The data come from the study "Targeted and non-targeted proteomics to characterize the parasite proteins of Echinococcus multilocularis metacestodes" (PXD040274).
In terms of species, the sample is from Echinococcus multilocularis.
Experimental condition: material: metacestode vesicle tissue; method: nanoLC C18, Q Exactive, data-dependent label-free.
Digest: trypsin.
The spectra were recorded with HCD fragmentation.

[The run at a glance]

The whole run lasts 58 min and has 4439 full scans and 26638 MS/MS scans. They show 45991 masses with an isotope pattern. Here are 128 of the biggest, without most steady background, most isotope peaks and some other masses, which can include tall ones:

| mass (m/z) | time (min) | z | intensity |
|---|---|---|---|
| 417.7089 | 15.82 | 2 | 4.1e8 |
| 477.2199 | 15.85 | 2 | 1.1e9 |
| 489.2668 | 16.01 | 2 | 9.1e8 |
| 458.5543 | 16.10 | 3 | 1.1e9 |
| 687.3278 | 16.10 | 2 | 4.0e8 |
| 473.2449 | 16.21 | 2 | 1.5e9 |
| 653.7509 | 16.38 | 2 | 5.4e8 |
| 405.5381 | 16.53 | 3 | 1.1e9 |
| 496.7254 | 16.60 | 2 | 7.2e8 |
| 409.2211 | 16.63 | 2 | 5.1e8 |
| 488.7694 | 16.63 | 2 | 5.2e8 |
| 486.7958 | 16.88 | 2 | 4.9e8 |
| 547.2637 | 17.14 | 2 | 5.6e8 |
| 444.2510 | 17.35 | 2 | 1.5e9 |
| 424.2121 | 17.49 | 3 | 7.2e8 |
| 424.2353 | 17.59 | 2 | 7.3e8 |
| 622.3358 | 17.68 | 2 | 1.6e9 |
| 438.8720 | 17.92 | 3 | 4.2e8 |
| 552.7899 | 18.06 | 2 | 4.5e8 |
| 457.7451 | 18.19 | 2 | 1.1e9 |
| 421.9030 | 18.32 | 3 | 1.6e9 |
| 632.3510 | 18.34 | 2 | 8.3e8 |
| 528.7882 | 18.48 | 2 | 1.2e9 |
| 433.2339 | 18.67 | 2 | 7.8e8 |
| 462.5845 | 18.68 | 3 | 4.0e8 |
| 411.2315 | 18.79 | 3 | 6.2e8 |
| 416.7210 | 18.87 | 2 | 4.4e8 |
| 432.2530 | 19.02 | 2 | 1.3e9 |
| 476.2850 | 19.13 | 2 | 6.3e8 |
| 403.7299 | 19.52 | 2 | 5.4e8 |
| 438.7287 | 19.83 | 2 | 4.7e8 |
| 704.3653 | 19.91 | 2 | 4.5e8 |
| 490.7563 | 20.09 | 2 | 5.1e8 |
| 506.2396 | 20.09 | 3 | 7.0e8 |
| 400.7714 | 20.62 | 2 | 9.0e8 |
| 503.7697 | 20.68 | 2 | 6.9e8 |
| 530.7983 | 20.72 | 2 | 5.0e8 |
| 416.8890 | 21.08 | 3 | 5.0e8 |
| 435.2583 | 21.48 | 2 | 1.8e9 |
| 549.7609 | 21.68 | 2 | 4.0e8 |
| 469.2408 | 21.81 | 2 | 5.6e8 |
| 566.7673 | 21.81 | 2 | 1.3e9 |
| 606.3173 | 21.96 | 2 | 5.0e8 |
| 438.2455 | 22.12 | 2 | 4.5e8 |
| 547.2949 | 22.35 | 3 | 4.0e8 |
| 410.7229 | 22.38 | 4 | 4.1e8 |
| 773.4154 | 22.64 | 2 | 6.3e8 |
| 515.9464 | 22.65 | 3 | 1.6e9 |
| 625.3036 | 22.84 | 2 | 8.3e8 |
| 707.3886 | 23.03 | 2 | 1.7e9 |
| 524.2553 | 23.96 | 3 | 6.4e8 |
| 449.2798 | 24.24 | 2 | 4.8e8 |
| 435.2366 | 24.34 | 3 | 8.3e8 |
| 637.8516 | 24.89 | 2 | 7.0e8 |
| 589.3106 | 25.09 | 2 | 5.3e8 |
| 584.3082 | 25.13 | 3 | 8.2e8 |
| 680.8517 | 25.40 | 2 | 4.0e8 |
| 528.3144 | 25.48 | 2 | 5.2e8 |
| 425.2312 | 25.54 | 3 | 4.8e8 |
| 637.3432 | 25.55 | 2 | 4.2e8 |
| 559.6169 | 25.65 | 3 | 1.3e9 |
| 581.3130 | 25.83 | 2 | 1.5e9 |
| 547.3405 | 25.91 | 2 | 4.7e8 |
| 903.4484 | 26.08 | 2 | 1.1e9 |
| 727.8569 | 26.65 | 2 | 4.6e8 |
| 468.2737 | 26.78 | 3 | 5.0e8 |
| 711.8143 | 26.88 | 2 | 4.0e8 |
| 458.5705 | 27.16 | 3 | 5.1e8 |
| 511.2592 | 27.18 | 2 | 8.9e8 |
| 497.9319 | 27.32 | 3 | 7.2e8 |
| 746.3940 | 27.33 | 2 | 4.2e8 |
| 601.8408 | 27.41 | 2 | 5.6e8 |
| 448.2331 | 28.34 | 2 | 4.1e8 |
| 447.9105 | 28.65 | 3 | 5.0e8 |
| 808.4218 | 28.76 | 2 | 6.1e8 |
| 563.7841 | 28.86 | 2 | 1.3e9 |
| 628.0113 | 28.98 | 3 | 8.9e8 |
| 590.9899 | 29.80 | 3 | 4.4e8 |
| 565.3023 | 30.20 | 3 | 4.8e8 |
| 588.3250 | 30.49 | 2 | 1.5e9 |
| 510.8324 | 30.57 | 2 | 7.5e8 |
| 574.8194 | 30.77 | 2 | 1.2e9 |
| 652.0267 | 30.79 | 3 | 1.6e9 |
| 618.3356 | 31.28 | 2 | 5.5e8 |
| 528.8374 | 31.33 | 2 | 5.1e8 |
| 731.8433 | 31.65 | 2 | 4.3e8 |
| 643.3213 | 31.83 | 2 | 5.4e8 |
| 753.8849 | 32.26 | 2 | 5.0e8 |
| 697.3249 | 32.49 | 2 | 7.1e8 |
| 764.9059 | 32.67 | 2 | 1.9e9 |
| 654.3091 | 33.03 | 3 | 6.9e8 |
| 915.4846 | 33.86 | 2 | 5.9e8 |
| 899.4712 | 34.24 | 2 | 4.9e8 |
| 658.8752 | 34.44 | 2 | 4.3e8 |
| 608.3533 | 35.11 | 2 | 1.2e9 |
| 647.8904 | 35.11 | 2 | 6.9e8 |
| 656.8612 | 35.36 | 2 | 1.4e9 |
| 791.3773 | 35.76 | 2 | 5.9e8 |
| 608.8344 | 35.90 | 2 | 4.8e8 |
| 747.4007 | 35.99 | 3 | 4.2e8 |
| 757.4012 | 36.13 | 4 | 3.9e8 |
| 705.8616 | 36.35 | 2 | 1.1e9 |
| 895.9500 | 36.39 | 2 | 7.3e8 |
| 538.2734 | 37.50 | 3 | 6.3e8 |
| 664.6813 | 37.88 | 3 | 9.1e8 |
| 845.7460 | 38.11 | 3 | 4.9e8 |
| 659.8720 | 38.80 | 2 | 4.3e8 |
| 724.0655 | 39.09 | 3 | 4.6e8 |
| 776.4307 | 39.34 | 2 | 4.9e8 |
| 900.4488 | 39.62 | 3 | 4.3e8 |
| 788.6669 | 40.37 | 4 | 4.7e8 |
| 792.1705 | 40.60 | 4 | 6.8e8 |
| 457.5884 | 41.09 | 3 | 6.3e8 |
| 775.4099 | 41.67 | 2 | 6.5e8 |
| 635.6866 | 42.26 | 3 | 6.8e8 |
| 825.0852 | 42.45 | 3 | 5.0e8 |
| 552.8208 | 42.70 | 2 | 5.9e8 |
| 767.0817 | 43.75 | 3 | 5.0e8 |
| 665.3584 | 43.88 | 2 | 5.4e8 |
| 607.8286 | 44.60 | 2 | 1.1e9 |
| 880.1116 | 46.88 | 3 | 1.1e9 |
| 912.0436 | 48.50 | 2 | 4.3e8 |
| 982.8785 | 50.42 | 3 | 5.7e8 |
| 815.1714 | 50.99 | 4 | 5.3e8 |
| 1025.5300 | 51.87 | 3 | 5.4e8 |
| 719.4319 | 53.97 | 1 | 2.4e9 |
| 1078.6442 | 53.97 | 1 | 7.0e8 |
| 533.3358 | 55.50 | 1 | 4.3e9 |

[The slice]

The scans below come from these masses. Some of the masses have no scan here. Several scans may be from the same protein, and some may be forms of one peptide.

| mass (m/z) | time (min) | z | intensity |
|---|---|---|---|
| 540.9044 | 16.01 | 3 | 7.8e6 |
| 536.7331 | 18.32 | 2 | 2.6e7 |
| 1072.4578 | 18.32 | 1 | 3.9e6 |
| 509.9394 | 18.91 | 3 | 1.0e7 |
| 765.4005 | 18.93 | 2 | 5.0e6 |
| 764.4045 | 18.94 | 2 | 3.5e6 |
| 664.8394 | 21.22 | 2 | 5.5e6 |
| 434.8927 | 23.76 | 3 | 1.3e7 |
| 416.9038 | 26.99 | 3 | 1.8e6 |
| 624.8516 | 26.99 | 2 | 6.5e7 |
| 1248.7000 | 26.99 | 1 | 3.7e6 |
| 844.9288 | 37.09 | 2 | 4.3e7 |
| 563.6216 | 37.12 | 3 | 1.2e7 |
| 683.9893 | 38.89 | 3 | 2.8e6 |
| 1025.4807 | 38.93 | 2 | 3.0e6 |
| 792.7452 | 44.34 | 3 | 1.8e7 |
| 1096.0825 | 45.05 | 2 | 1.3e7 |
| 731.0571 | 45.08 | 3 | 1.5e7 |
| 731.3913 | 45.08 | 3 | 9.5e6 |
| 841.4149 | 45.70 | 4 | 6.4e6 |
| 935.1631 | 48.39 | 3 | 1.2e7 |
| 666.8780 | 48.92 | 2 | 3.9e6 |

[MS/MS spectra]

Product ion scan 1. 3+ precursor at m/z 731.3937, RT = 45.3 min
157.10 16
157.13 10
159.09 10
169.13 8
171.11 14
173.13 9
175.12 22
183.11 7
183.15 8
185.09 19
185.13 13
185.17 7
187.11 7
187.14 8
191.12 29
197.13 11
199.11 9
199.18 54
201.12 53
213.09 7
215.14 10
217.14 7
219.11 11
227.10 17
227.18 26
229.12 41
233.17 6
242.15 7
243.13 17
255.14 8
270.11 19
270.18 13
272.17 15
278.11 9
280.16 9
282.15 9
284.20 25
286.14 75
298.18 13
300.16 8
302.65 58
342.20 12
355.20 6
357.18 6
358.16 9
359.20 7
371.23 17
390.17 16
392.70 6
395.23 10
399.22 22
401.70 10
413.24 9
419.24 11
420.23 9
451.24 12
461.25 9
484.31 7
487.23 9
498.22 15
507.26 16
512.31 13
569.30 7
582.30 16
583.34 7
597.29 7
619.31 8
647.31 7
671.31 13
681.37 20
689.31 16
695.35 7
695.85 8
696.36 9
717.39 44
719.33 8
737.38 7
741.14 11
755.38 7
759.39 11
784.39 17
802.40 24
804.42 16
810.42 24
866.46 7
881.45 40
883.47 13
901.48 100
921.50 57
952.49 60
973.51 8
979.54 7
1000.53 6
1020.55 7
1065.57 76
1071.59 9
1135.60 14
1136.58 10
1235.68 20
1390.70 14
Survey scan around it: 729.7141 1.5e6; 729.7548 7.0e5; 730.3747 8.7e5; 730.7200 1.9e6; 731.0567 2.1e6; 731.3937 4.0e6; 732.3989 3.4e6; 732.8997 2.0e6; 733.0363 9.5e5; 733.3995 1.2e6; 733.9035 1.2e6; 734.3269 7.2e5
Identified fragments:
a2	191.12
b2	219.11
y6++	359.20
y3	420.23
y8++	451.24
y4	507.26
y6	717.39
y7	804.42
y8-H2O	883.47
y8	901.48
y10	1071.59
Ranking: {"AFPEYPTTIVAVPSPLSC(cam)LK via the M+2 peak": "medium, 80%"}

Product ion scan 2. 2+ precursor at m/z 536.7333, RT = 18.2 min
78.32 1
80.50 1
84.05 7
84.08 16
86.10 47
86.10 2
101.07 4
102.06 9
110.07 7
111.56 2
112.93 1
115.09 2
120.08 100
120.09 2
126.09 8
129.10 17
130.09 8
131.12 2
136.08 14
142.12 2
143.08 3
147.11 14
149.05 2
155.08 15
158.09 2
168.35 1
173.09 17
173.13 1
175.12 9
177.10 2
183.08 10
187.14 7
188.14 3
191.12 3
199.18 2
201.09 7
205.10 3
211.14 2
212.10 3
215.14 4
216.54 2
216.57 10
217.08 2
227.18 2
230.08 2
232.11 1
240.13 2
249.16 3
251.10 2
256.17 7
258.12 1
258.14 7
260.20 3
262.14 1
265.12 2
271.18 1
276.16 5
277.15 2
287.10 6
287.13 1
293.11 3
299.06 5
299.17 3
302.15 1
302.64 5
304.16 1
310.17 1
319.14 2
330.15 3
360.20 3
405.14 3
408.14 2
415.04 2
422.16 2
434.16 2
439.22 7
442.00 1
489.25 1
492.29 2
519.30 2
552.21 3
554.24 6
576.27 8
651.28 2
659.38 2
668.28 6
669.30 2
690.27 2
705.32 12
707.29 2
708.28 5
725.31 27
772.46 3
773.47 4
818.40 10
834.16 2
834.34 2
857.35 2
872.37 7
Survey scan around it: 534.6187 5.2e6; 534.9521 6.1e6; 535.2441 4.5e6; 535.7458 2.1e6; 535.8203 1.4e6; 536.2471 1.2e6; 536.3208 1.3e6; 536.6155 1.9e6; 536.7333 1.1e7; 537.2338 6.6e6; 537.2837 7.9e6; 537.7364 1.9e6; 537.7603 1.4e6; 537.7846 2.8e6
Identified fragments:
E-H2O immonium	84.05
K-NH3 immonium	84.08
a1	102.06
F immonium	120.08
y1-H2O	129.10
y1-NH3	130.09
Y immonium	136.08
y1	147.11
a2	173.09
internal FG-CO	177.10
b2-H2O	183.08
b2	201.09
internal FG	205.10
internal ND	230.08
y2-H2O	258.14
internal YE-CO	265.12
y2	276.16
internal GND	287.10
internal YE	293.11
internal FGN	319.14
b3-H2O	330.15
internal DYE	408.14
internal FGND	434.16
y3	439.22
y4	554.24
y5	668.28
y6-NH3	708.28
y6	725.31
y7	872.37
Ranking: {"EAFGNDYEK": "high, 99%"}
Apparently also in the isolation window: AAILESEGQR, 2+, precursor 537.28. Ions: b2 143.08, y1 175.12, b3 256.17, y3 360.20, y5 576.27, y6 705.32, y7 818.40

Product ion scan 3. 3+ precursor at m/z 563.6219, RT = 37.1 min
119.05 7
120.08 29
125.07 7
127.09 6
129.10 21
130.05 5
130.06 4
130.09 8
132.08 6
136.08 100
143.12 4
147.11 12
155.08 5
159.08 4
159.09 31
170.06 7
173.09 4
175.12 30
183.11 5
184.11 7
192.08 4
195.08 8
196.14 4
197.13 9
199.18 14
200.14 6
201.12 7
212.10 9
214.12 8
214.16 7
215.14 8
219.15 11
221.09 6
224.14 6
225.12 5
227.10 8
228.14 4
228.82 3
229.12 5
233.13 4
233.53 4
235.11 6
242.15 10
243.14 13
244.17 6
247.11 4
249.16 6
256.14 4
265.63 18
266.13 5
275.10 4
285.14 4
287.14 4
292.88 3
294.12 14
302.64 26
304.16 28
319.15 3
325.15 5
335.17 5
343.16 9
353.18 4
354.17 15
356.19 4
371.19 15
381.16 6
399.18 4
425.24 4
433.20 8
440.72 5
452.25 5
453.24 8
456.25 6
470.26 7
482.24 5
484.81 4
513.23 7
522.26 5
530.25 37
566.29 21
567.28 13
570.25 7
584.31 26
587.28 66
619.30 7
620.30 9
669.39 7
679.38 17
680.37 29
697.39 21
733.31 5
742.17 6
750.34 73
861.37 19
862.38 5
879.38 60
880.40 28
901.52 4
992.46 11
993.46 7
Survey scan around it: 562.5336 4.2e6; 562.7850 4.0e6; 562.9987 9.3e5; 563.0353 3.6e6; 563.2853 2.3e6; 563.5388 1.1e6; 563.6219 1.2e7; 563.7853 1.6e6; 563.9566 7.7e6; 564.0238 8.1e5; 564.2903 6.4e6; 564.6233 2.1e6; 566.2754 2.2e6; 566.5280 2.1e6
Identified fragments:
internal GP-CO	127.09
Y immonium	136.08
internal GP	155.08
y1	175.12
internal NI-CO	200.14
internal EV-CO	201.12
internal VN	214.12
a2	214.16
internal LE-CO	215.14
internal YG	221.09
b2-H2O	224.14
b2-NH3	225.12
internal PE	227.10
internal NI	228.14
internal EV	229.12
b2	242.15
internal LE	243.14
y4++	265.63
y5-H2O++	285.14
y2-NH3	287.14
y2	304.16
internal EVN-H2O	325.15
internal EVN	343.16
b3-H2O	353.18
b3-NH3	354.17
b3	371.19
y3	433.20
b4-H2O	452.25
b4-NH3	453.24
internal LEVN	456.25
b4	470.26
y4-NH3	513.23
y4	530.25
b5-H2O	566.29
b5-NH3	567.28
y5-NH3	570.25
b5	584.31
y5	587.28
a6	669.39
b6-H2O	679.38
b6-NH3	680.37
b6	697.39
y6-NH3	733.31
y6	750.34
y7-H2O	861.37
y7	879.38
y8	992.46
Ranking: {"QLEVNILEYGPEER": "high, 99%"}

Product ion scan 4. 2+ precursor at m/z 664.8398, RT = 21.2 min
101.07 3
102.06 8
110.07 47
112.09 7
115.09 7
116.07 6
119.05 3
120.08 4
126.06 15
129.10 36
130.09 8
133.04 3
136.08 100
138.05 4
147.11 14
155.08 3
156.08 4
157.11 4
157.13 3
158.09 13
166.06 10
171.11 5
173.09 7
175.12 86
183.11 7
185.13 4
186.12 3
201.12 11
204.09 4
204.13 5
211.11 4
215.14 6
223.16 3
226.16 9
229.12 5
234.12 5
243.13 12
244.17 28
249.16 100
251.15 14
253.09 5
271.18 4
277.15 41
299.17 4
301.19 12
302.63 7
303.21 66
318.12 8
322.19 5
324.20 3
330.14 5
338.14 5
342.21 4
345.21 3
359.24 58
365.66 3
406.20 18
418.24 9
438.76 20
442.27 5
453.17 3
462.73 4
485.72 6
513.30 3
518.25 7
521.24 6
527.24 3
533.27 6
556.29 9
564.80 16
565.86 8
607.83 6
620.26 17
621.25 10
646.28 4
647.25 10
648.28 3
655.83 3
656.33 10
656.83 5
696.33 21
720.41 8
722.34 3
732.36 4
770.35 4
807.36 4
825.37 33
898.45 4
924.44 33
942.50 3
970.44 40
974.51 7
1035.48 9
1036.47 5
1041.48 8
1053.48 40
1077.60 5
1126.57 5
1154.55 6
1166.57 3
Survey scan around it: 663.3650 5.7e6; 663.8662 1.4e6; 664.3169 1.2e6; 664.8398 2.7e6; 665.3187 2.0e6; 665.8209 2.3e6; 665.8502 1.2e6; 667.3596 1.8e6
Identified fragments:
E immonium	102.06
H immonium	110.07
R-NH3 immonium	112.09
F immonium	120.08
y1-H2O	157.11
y1-NH3	158.09
a2	173.09
y1	175.12
y2-NH3	271.18
b3	338.14
y3	359.24
y7++	438.76
b4	453.17
b8++	485.72
b9++	521.24
y9-NH3++	556.29
y9++	564.80
precursor-H2O++	655.83
precursor-NH3++	656.33
y6	720.41
b8	970.44
y8-NH3	974.51
b9	1041.48
a10	1126.57
b10	1154.55
Ranking: {"AEHDRFVDALR": "high, 99%"}

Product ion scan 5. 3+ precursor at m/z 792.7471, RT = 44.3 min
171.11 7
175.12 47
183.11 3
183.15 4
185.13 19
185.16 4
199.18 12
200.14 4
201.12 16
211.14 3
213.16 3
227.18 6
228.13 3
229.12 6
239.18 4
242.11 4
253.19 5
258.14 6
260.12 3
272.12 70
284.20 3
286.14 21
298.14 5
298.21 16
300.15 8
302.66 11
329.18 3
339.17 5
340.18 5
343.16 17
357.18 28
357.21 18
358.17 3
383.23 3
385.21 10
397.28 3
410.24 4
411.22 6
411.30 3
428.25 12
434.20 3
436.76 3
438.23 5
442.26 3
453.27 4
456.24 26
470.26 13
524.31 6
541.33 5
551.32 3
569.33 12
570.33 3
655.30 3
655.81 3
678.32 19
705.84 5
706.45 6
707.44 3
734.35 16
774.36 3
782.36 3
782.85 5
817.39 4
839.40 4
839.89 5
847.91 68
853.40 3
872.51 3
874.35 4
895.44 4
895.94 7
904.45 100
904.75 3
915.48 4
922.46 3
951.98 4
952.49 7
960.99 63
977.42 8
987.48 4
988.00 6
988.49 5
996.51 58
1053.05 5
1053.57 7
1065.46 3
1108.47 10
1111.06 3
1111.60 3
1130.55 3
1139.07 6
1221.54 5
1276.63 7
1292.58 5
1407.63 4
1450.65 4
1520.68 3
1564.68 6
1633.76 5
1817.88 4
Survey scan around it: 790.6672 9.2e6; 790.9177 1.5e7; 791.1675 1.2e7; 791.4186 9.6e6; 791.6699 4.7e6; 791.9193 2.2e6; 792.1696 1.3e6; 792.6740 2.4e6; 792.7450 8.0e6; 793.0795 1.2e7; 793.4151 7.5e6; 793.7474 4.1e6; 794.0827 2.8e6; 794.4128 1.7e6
Identified fragments:
y1	175.12
internal IA	185.13
internal II-CO	199.18
internal IN-CO	200.14
internal DI-CO	201.12
internal II	227.18
internal IN	228.13
internal DI	229.12
b3	272.12
internal GDI	286.14
internal IAI	298.21
internal DIA	300.15
internal GDIA	357.18
a4	357.21
b4	385.21
internal IAII	411.30
a5	428.25
y4	434.20
b5-H2O	438.23
b5	456.24
a6	541.33
b6-H2O	551.32
b6	569.33
y11++	655.30
y11++ isotope	655.81
y6	678.32
y12++	705.84
y13++	734.35
y14-H2O++	782.36
y14-NH3++	782.85
y7-NH3	817.39
y15-NH3++	839.40
y15-NH3++ isotope	839.89
y15++	847.91
y16-H2O++	895.44
y16-NH3++	895.94
y16++	904.45
y17-H2O++	951.98
y17++	960.99
y8-NH3	977.42
y18-NH3++	988.00
y18++	996.51
y19++	1053.05
y9-NH3	1108.47
y21++	1139.07
y10-NH3	1221.54
y11-NH3	1292.58
y13-NH3	1450.65
Ranking: {"VGDIAIIINGTALMC(cam)RPFGSDR": "high, 99%"}

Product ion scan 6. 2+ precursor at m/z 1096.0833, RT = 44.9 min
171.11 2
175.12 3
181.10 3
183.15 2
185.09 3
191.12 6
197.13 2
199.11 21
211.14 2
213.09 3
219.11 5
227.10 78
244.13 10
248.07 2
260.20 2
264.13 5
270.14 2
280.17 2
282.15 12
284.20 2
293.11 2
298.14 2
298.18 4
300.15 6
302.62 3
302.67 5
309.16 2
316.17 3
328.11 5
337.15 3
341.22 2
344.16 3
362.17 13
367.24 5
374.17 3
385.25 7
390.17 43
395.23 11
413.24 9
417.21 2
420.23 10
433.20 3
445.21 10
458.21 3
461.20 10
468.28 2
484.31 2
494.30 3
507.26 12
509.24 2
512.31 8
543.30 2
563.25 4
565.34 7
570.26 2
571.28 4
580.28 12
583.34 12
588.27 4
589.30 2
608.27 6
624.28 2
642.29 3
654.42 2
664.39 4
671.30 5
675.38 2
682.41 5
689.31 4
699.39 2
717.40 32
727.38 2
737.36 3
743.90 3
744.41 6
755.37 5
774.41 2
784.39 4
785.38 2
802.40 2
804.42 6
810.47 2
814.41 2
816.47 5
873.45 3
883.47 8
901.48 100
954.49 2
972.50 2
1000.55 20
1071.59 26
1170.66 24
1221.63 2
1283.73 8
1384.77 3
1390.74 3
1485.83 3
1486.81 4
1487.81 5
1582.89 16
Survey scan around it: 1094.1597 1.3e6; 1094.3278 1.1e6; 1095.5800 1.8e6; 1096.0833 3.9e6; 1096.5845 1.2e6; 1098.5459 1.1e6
Identified fragments:
internal VA	171.11
internal PT-H2O	181.10
internal PL-CO	183.15
internal PS	185.09
a2	191.12
internal VP	197.13
internal PT	199.11
internal PL	211.14
b2	219.11
internal PE	227.10
internal SC(cam)	248.07
y2	260.20
internal PSP-H2O	264.13
internal SPL-H2O	280.17
internal PSP	282.15
internal IVA	284.20
internal EY	293.11
internal SPL	298.18
internal PTT	300.15
b3	316.17
internal YPT-H2O	344.16
internal YPT	362.17
internal FPE	374.17
internal TIVA	385.25
internal PEY	390.17
internal PSPL	395.23
internal PTTI	413.24
a4	417.21
y3	420.23
b4	445.21
internal PLSC(cam)	458.21
y4	507.26
internal PTTIV	512.31
a5	580.28
internal PTTIVA	583.34
internal PEYPT	588.27
b5	608.27
internal PSPLSC(cam)	642.29
internal PEYPTT	689.31
y6-H2O	699.39
y6	717.40
y7	804.42
y8-H2O	883.47
y8	901.48
y9	1000.55
y10	1071.59
y11	1170.66
y12	1283.73
y14	1485.83
y15	1582.89
Ranking: {"AFPEYPTTIVAVPSPLSC(cam)LK via the M+1 peak": "high, 99%"}

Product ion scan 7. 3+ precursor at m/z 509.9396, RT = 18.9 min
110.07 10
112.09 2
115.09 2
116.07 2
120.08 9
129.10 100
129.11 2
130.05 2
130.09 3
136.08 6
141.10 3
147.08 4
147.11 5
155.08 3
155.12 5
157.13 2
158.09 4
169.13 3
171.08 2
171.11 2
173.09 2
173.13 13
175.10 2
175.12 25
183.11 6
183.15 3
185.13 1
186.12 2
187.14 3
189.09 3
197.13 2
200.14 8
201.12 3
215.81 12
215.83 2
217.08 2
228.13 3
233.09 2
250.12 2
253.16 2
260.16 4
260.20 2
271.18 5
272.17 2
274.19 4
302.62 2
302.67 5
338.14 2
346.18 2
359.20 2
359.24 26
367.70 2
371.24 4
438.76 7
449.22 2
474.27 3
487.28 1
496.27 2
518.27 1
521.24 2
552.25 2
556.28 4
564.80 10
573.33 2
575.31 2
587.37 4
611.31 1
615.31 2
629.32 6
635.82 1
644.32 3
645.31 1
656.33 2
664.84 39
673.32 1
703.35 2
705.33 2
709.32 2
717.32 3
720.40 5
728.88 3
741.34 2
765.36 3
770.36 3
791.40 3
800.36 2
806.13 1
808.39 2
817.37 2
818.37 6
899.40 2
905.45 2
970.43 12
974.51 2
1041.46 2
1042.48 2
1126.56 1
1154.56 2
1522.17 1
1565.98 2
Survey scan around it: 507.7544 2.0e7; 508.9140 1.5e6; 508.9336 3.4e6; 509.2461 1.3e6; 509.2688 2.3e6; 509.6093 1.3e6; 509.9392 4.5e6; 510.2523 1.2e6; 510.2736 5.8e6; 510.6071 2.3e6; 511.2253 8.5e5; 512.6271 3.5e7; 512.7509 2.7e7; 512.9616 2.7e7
Against scan 4, this peptide measures about 199.13 Da heavier. Recurring here: scan 4's y1, y3, y6, y7++ and y9++.
Identified fragments:
H immonium	110.07
R-NH3 immonium	112.09
F immonium	120.08
R immonium	129.11
y1-NH3	158.09
y1	175.12
b2-NH3	183.11
b2	200.14
b3-H2O	253.16
b3	271.18
internal AEH	338.14
y3	359.24
y7++	438.76
y4	474.27
y8++	496.27
internal DRFV	518.27
y9-NH3++	556.28
y9++	564.80
y5	573.33
y10++	629.32
y11-NH3++	656.33
y11++	664.84
y6	720.40
y12++	728.88
y8-NH3	974.51
Ranking: {"AKAEHDRFVDALR": "high, 99%"}

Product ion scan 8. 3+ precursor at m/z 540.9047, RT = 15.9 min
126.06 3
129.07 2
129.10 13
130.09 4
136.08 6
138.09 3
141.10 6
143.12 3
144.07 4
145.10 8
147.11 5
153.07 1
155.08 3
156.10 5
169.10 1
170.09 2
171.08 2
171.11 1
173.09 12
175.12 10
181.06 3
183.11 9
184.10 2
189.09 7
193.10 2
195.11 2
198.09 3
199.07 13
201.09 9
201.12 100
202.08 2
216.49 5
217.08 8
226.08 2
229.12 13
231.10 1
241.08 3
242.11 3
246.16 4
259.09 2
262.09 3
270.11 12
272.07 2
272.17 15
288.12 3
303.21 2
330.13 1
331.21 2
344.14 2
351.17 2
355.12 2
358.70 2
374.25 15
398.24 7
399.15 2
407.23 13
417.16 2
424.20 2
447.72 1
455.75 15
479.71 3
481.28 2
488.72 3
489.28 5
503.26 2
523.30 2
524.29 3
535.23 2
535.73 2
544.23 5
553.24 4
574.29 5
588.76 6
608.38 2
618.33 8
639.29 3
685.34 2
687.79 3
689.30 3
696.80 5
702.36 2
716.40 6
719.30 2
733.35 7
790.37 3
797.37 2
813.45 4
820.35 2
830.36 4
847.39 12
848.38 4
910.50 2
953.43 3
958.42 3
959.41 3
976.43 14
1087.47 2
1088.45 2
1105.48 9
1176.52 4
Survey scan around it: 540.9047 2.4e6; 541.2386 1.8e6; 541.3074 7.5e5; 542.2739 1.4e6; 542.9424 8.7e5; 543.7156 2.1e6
Identified fragments:
y1-H2O	129.10
y1-NH3	130.09
y1	147.11
precursor-NH3+++	535.23
y6	733.35
y7-H2O	830.36
y7	848.38
Ranking: {"MTSSQHTDSEPC(cam)LK": "very low, 25%"}

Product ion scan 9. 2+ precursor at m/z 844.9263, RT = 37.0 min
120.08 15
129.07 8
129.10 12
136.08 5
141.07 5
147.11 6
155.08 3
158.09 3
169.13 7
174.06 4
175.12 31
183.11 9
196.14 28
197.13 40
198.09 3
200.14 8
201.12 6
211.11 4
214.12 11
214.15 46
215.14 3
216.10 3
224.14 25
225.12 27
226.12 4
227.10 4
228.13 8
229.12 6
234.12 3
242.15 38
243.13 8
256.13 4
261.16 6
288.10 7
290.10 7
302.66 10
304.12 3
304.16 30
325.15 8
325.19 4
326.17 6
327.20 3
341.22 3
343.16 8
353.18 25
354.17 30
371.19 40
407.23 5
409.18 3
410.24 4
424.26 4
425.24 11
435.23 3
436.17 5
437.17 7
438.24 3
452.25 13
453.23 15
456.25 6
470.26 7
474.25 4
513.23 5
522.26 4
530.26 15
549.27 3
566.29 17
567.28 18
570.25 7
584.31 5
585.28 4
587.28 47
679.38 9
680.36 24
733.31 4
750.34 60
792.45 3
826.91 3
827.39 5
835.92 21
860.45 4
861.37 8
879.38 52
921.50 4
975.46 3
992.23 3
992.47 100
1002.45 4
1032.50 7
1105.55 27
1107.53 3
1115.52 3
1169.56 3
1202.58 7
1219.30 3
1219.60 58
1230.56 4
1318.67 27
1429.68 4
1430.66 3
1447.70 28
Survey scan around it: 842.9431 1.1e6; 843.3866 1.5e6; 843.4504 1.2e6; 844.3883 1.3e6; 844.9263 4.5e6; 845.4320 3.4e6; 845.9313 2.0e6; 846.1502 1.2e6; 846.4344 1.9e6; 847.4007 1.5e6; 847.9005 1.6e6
Same neutral mass as scan 3, in a different charge state and at about the same time. Shared peaks include scan 3's b5, y1, y2, y4, y5, y6, y7 and y8.
Identified fragments:
Y immonium	136.08
internal GP	155.08
y1-NH3	158.09
y1	175.12
internal NI-CO	200.14
internal EV-CO	201.12
internal EV-H2O	211.11
internal VN	214.12
a2	214.15
internal LE-CO	215.14
b2-H2O	224.14
b2-NH3	225.12
internal PE	227.10
internal NI	228.13
internal EV	229.12
b2	242.15
internal LE	243.13
y2	304.16
internal EVN-H2O	325.15
internal VNI	327.20
internal NIL	341.22
internal EVN	343.16
b3-H2O	353.18
b3-NH3	354.17
b3	371.19
b4-H2O	452.25
b4-NH3	453.23
internal LEVN	456.25
b4	470.26
y4-NH3	513.23
y4	530.26
b5-H2O	566.29
b5-NH3	567.28
y5-NH3	570.25
b5	584.31
y5	587.28
b6-H2O	679.38
b6-NH3	680.36
y6	750.34
precursor-H2O++	835.92
y7-H2O	861.37
y7	879.38
b8-H2O	921.50
y8	992.47
y9	1105.55
y10-NH3	1202.58
y10	1219.60
y11	1318.67
y12	1447.70
Ranking: {"QLEVNILEYGPEER": "high, 99%"}

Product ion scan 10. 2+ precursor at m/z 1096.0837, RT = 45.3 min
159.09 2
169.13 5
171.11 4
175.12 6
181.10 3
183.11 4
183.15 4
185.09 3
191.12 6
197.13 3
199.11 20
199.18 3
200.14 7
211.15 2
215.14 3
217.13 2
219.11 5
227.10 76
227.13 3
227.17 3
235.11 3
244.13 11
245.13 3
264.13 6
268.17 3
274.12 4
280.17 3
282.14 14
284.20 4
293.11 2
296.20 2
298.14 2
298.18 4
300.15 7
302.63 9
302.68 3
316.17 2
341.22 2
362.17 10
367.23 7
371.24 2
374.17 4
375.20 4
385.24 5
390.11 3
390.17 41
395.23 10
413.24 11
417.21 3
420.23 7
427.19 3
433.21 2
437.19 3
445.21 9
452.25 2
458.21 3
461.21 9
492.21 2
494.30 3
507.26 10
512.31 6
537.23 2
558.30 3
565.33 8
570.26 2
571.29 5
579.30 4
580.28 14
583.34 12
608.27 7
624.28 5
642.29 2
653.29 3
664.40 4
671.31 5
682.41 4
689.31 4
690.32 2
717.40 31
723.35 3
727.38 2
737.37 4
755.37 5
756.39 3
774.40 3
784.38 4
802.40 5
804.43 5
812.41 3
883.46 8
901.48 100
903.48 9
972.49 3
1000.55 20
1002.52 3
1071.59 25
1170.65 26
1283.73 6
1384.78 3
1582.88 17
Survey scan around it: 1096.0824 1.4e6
Identified fragments:
a2	191.12
b2	219.11
internal PSP-H2O	264.13
internal AVP	268.17
internal SPL-H2O	280.17
internal PSP	282.14
internal IVA	284.20
internal SPL	298.18
internal PTT	300.15
b3	316.17
internal YPT	362.17
internal VAVP	367.23
internal FPE	374.17
internal TIVA	385.24
internal PEY	390.17
internal PSPL	395.23
internal PTTI	413.24
a4	417.21
y3	420.23
b4-H2O	427.19
b4	445.21
internal PLSC(cam)	458.21
y4	507.26
internal PTTIV	512.31
internal FPEY	537.23
internal PLSC(cam)L	571.29
a5	580.28
internal PTTIVA	583.34
b5	608.27
internal PSPLSC(cam)	642.29
y6	717.40
y7	804.43
y8-H2O	883.46
y8	901.48
y9	1000.55
y10	1071.59
y11	1170.65
y12	1283.73
y13	1384.78
y15	1582.88
Ranking: {"AFPEYPTTIVAVPSPLSC(cam)LK via the M+1 peak": "high, 99%"}

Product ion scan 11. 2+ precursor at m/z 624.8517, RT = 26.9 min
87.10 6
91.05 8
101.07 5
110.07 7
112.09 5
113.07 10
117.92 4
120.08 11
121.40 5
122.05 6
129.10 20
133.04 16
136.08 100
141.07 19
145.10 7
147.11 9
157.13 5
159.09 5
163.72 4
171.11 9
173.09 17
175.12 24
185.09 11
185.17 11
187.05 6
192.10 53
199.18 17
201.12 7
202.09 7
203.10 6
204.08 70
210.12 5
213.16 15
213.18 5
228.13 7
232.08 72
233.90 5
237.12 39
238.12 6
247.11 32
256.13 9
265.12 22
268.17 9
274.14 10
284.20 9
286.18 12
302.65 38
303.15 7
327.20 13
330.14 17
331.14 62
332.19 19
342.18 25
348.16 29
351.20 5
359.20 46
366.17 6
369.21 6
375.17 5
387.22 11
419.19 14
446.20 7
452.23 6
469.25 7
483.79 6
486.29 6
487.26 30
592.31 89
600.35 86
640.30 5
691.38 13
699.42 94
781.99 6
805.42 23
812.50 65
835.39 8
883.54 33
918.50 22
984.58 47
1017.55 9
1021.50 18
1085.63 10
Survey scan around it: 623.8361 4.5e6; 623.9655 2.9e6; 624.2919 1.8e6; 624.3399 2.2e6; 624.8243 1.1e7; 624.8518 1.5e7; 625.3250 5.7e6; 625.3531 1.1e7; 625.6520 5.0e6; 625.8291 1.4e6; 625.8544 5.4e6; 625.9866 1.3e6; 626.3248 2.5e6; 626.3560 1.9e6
Identified fragments:
Q immonium	101.07
R-NH3 immonium	112.09
Y immonium	136.08
internal TA-CO	145.10
internal TA	173.09
y1	175.12
internal PS	185.09
internal LV-CO	185.17
internal TT	203.10
internal LV	213.16
a2	237.12
b2-H2O	247.11
internal TTA-H2O	256.13
b2	265.12
internal TAL-H2O	268.17
internal TTA	274.14
internal ALV	284.20
internal TAL	286.18
y3-NH3	342.18
b3-H2O	348.16
y3	359.20
b3	366.17
internal TTAL	387.22
b4-H2O	419.19
y4-H2O	469.25
y9-H2O++	483.79
y5	600.35
y6	699.42
y7	812.50
y8	883.54
y9	984.58
y10	1085.63
Ranking: {"YTTALVIQPSR": "high, 99%"}
Apparently also in the isolation window: C(cam)AVLNVPYGGAK, 2+, precursor 624.82. Ions: y1 147.11, b2 232.08, b3 331.14, y4 332.19, y6 592.31, y7 691.38, y8 805.42, y9 918.50

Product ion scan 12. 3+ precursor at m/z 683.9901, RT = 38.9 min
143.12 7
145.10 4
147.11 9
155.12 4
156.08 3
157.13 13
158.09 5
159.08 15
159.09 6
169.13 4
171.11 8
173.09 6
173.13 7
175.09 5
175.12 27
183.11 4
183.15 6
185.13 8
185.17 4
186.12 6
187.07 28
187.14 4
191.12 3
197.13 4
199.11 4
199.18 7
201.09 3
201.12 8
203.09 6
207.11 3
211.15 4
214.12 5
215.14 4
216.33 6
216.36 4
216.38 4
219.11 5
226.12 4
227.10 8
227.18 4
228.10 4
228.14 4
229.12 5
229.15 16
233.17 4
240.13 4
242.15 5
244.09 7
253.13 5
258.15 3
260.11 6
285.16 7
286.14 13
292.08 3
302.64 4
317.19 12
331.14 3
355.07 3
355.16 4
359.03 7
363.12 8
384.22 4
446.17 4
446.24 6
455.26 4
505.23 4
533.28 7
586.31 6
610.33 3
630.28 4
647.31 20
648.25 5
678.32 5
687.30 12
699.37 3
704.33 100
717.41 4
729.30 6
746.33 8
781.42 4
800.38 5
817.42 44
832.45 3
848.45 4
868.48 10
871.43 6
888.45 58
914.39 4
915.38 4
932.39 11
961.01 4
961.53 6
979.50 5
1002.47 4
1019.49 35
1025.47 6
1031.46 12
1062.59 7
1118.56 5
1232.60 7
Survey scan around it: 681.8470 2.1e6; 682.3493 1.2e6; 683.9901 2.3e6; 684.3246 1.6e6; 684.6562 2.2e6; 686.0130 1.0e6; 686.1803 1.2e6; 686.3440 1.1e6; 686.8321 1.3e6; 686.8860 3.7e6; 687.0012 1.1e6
Identified fragments:
internal AV-CO	143.12
internal AI-CO	157.13
y1-NH3	158.09
a2	159.08
internal AV	171.11
internal EA-CO	173.09
internal MA-CO	175.09
y1	175.12
internal AI	185.13
internal NV-CO	186.12
b2	187.07
internal EA	201.09
internal MA	203.09
internal NV	214.12
internal IN	228.14
internal AGI	242.15
a3	258.15
internal VC(cam)	260.11
internal GIN	285.16
b3	286.14
internal C(cam)M	292.08
y3	317.19
internal AVC(cam)	331.14
internal C(cam)MA	363.12
internal GINV	384.22
b4	446.17
y4	446.24
y6-NH3	630.28
y6	647.31
b6	648.25
y7-NH3	687.30
y7	704.33
y8	817.42
y9-NH3	871.43
y9	888.45
b9-H2O	914.39
b9-NH3	915.38
b9	932.39
y10-NH3	1002.47
y10	1019.49
precursor++	1025.47
b10	1031.46
y11	1118.56
y12	1232.60
Ranking: {"DAVC(cam)MAGINVMAIGNSEAAR": "high, 99%"}

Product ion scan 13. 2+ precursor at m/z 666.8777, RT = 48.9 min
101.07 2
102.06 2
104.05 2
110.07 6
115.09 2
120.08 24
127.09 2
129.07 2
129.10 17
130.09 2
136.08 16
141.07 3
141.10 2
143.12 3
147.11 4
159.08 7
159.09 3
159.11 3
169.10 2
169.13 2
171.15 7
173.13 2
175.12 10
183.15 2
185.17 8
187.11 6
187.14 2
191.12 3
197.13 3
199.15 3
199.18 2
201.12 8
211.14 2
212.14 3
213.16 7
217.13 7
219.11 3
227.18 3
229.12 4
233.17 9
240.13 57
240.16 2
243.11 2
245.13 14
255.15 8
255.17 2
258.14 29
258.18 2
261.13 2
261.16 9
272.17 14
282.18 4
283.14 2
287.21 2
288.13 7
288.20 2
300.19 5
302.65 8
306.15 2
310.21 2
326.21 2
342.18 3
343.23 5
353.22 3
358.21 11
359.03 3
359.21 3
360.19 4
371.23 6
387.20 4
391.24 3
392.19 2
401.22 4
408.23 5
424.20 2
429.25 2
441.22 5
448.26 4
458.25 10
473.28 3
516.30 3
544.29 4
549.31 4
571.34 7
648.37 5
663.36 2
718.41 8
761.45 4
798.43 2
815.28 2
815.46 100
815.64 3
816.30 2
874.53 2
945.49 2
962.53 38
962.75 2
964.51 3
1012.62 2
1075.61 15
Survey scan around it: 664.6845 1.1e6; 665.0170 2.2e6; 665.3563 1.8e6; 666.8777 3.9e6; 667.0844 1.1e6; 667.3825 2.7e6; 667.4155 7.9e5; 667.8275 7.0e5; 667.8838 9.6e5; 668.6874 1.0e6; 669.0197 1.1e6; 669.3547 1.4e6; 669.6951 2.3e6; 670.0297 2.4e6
Identified fragments:
F immonium	120.08
b2-H2O	141.07
b2	159.08
W immonium	159.09
internal SV-CO	159.11
internal SV-H2O	169.10
y1	175.12
internal VL-CO	185.17
internal SV	187.11
internal VL	213.16
internal FP-CO	217.13
internal LF-CO	233.17
b3-H2O	240.13
internal FP	245.13
y2-NH3	255.15
b3	258.14
internal LF	261.16
y2	272.17
internal SVL-H2O	282.18
internal SVL	300.19
a4	343.23
b4-H2O	353.22
internal LFP	358.21
b4	371.23
y6++	408.23
y3-NH3	441.22
y3	458.25
internal PFIW	544.29
y4	571.34
y5	718.41
y6-NH3	798.43
y6	815.46
y7	962.53
y8	1075.61
Ranking: {"ASVLFPFIWPR": "high, 99%"}
Apparently also in the isolation window: VVFLKPLASGLLLVTGPFK, 3+, precursor 667.08. Ions: y1 147.11, b2 199.15, y3 391.24, y4 448.26, y5 549.31, y6 648.37, y7 761.45, y8 874.53, b10 1012.62

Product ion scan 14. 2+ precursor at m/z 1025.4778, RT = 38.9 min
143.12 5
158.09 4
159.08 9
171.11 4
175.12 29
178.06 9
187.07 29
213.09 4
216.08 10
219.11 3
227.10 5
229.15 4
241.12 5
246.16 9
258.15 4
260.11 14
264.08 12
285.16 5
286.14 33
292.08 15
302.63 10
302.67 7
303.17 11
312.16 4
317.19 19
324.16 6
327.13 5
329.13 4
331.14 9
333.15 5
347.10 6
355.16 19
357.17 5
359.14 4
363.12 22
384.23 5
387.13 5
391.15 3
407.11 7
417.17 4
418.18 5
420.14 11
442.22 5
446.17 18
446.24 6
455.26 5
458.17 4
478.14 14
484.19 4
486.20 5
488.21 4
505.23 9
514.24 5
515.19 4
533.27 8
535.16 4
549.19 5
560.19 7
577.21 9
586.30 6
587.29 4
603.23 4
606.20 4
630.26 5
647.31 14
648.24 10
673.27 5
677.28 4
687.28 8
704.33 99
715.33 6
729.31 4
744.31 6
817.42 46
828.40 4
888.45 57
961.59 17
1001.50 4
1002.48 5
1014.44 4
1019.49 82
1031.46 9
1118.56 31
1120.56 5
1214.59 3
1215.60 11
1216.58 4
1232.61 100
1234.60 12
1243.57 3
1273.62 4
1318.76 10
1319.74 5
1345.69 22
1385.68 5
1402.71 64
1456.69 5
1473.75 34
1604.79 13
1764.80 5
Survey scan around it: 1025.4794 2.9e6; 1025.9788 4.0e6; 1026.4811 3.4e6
Same neutral mass as scan 12, at another charge and at about the same time. The peaks in common include scan 12's y4, y6, y7, y8, y9, y10, y11 and y12.
Identified fragments:
internal AV-CO	143.12
y1-NH3	158.09
a2	159.08
internal AV	171.11
y1	175.12
b2	187.07
y2	246.16
a3	258.15
internal VC(cam)	260.11
internal C(cam)M-CO	264.08
internal GIN	285.16
b3	286.14
internal C(cam)M	292.08
y3	317.19
internal AVC(cam)	331.14
internal C(cam)MA	363.12
internal GINV	384.23
internal VC(cam)M	391.15
a4	418.18
internal C(cam)MAG	420.14
b4	446.17
y4	446.24
y5	533.27
b5	577.21
y6	647.31
y7	704.33
y8	817.42
y9	888.45
b10-NH3	1014.44
y10	1019.49
b10	1031.46
y11	1118.56
y12-H2O	1214.59
y12	1232.61
y13	1345.69
y14-NH3	1385.68
y14	1402.71
y15	1473.75
y16	1604.79
Ranking: {"DAVC(cam)MAGINVMAIGNSEAAR": "high, 99%"}

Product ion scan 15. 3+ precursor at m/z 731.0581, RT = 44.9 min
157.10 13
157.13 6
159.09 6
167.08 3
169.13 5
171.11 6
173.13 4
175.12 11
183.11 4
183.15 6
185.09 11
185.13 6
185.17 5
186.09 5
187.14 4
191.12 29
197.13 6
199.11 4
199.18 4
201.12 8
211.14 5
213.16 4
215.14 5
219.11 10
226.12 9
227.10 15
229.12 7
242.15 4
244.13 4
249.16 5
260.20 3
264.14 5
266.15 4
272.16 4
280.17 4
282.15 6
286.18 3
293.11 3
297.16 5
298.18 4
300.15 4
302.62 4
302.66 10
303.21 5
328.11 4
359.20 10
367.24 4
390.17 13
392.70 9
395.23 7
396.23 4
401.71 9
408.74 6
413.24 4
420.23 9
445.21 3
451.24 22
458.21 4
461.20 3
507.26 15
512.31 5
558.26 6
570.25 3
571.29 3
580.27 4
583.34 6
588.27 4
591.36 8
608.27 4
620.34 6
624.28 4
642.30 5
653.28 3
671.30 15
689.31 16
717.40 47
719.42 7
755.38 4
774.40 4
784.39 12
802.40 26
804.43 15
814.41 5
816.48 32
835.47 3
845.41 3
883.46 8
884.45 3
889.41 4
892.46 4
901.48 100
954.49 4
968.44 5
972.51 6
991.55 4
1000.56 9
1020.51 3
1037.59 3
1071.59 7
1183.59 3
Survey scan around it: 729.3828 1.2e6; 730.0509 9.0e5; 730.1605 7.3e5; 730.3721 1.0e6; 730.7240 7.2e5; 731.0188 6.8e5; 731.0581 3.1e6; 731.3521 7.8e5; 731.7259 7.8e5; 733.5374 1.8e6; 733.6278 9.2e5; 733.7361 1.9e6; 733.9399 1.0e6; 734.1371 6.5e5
Identified fragments:
a2	191.12
b2	219.11
y2	260.20
internal PSP-H2O	264.14
internal SPL-H2O	280.17
internal PSP	282.15
internal SPL	298.18
internal PTT	300.15
y6++	359.20
internal VAVP	367.24
internal PEY	390.17
internal PSPL	395.23
internal PTTI	413.24
y3	420.23
b4	445.21
y8++	451.24
internal PLSC(cam)	458.21
y4	507.26
internal PTTIV	512.31
internal PLSC(cam)L	571.29
a5	580.27
internal PTTIVA	583.34
internal PEYPT	588.27
b5	608.27
y5	620.34
internal PEYPTT	689.31
y6	717.40
y7	804.43
y8-H2O	883.46
y8-NH3	884.45
b8-H2O	889.41
y8	901.48
y9	1000.56
b9	1020.51
y10	1071.59
Ranking: {"AFPEYPTTIVAVPSPLSC(cam)LK via the M+1 peak": "high, 99%"}

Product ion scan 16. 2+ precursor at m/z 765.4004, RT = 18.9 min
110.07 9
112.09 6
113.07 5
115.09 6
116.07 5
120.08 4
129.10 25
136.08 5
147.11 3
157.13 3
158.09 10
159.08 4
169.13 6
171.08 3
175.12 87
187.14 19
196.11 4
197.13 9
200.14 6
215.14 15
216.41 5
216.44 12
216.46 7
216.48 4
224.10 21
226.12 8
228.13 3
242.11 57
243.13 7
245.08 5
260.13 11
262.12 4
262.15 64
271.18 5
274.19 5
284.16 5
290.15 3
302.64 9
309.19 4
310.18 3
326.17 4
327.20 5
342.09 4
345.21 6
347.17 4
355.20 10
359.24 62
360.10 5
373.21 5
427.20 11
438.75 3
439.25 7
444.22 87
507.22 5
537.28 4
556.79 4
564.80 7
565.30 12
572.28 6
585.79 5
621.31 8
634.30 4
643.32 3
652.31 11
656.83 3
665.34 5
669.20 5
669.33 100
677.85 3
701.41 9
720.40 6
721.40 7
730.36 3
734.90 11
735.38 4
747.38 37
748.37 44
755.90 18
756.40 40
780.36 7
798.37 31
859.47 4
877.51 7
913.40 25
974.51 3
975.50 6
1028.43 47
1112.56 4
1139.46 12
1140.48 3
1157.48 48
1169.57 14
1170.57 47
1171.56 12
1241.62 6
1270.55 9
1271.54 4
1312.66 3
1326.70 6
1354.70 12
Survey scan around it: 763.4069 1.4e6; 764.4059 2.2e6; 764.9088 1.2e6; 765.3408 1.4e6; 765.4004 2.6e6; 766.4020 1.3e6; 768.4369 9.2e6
Identified fragments:
H immonium	110.07
R-NH3 immonium	112.09
F immonium	120.08
y1-NH3	158.09
y1	175.12
b2	200.14
b3	271.18
y3	359.24
y7++	438.75
y7++ isotope	439.25
b5	537.28
y9++	564.80
y9++ isotope	565.30
b6-H2O	634.30
b6	652.31
y6	720.40
y6 isotope	721.40
y8-NH3	974.51
y8-NH3 isotope	975.50
b10	1169.57
b10 isotope	1170.57
Ranking: {"AKAEHDRFVDALR via the M+2 peak": "fairly high, 90%"}

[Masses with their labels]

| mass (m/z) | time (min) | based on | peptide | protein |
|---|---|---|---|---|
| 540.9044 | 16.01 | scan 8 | MTSSQHTDSEPC(cam)LK (only a guess) | - |
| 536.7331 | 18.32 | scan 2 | EAFGNDYEK | Ng dimethylarginine dimethylaminohydrolase (A0A068Y1Q5) |
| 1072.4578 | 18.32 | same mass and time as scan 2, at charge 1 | EAFGNDYEK | Ng dimethylarginine dimethylaminohydrolase (A0A068Y1Q5) |
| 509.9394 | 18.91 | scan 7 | AKAEHDRFVDALR | Ng dimethylarginine dimethylaminohydrolase (A0A068Y1Q5) |
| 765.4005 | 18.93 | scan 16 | AKAEHDRFVDALR via the M+2 peak | Ng dimethylarginine dimethylaminohydrolase (A0A068Y1Q5) |
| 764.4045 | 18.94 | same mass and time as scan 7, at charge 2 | AKAEHDRFVDALR | Ng dimethylarginine dimethylaminohydrolase (A0A068Y1Q5) |
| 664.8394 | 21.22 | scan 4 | AEHDRFVDALR | Ng dimethylarginine dimethylaminohydrolase (A0A068Y1Q5) |
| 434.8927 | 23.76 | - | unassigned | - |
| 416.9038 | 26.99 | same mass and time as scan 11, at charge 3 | YTTALVIQPSR | Ng dimethylarginine dimethylaminohydrolase (A0A068Y1Q5) |
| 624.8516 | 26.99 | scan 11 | YTTALVIQPSR | Ng dimethylarginine dimethylaminohydrolase (A0A068Y1Q5) |
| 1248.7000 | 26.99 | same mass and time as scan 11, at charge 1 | YTTALVIQPSR | Ng dimethylarginine dimethylaminohydrolase (A0A068Y1Q5) |
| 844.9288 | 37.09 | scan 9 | QLEVNILEYGPEER | Ng dimethylarginine dimethylaminohydrolase (A0A068Y1Q5) |
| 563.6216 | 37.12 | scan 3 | QLEVNILEYGPEER | Ng dimethylarginine dimethylaminohydrolase (A0A068Y1Q5) |
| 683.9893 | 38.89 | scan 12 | DAVC(cam)MAGINVMAIGNSEAAR | Ng dimethylarginine dimethylaminohydrolase (A0A068Y1Q5) |
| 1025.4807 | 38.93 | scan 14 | DAVC(cam)MAGINVMAIGNSEAAR | Ng dimethylarginine dimethylaminohydrolase (A0A068Y1Q5) |
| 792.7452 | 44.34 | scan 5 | VGDIAIIINGTALMC(cam)RPFGSDR | Ng dimethylarginine dimethylaminohydrolase (A0A068Y1Q5) |
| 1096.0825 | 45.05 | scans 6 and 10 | AFPEYPTTIVAVPSPLSC(cam)LK via the M+1 peak | Ng dimethylarginine dimethylaminohydrolase (A0A068Y1Q5) |
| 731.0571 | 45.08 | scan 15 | AFPEYPTTIVAVPSPLSC(cam)LK via the M+1 peak | Ng dimethylarginine dimethylaminohydrolase (A0A068Y1Q5) |
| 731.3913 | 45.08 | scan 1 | AFPEYPTTIVAVPSPLSC(cam)LK via the M+2 peak (uncertain) | Ng dimethylarginine dimethylaminohydrolase (A0A068Y1Q5), if the peptide is right |
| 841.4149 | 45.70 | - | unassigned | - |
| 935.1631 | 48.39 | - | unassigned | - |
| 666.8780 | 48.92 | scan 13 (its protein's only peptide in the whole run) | ASVLFPFIWPR | ATP-binding cassette sub-family B member 6 (A0A068YBM0) (rests on one peptide) |

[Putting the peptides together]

- Scans 2, 3, 4, 5, 6, 7, 9, 10, 11, 12, 14, 15 and 16: 8 peptides of Ng dimethylarginine dimethylaminohydrolase (EmuJ_000423300, A0A068Y1Q5). These scans cover residues 5-51, 58-79 and 139-178 of its 315 residues. Scan 1 may belong here too.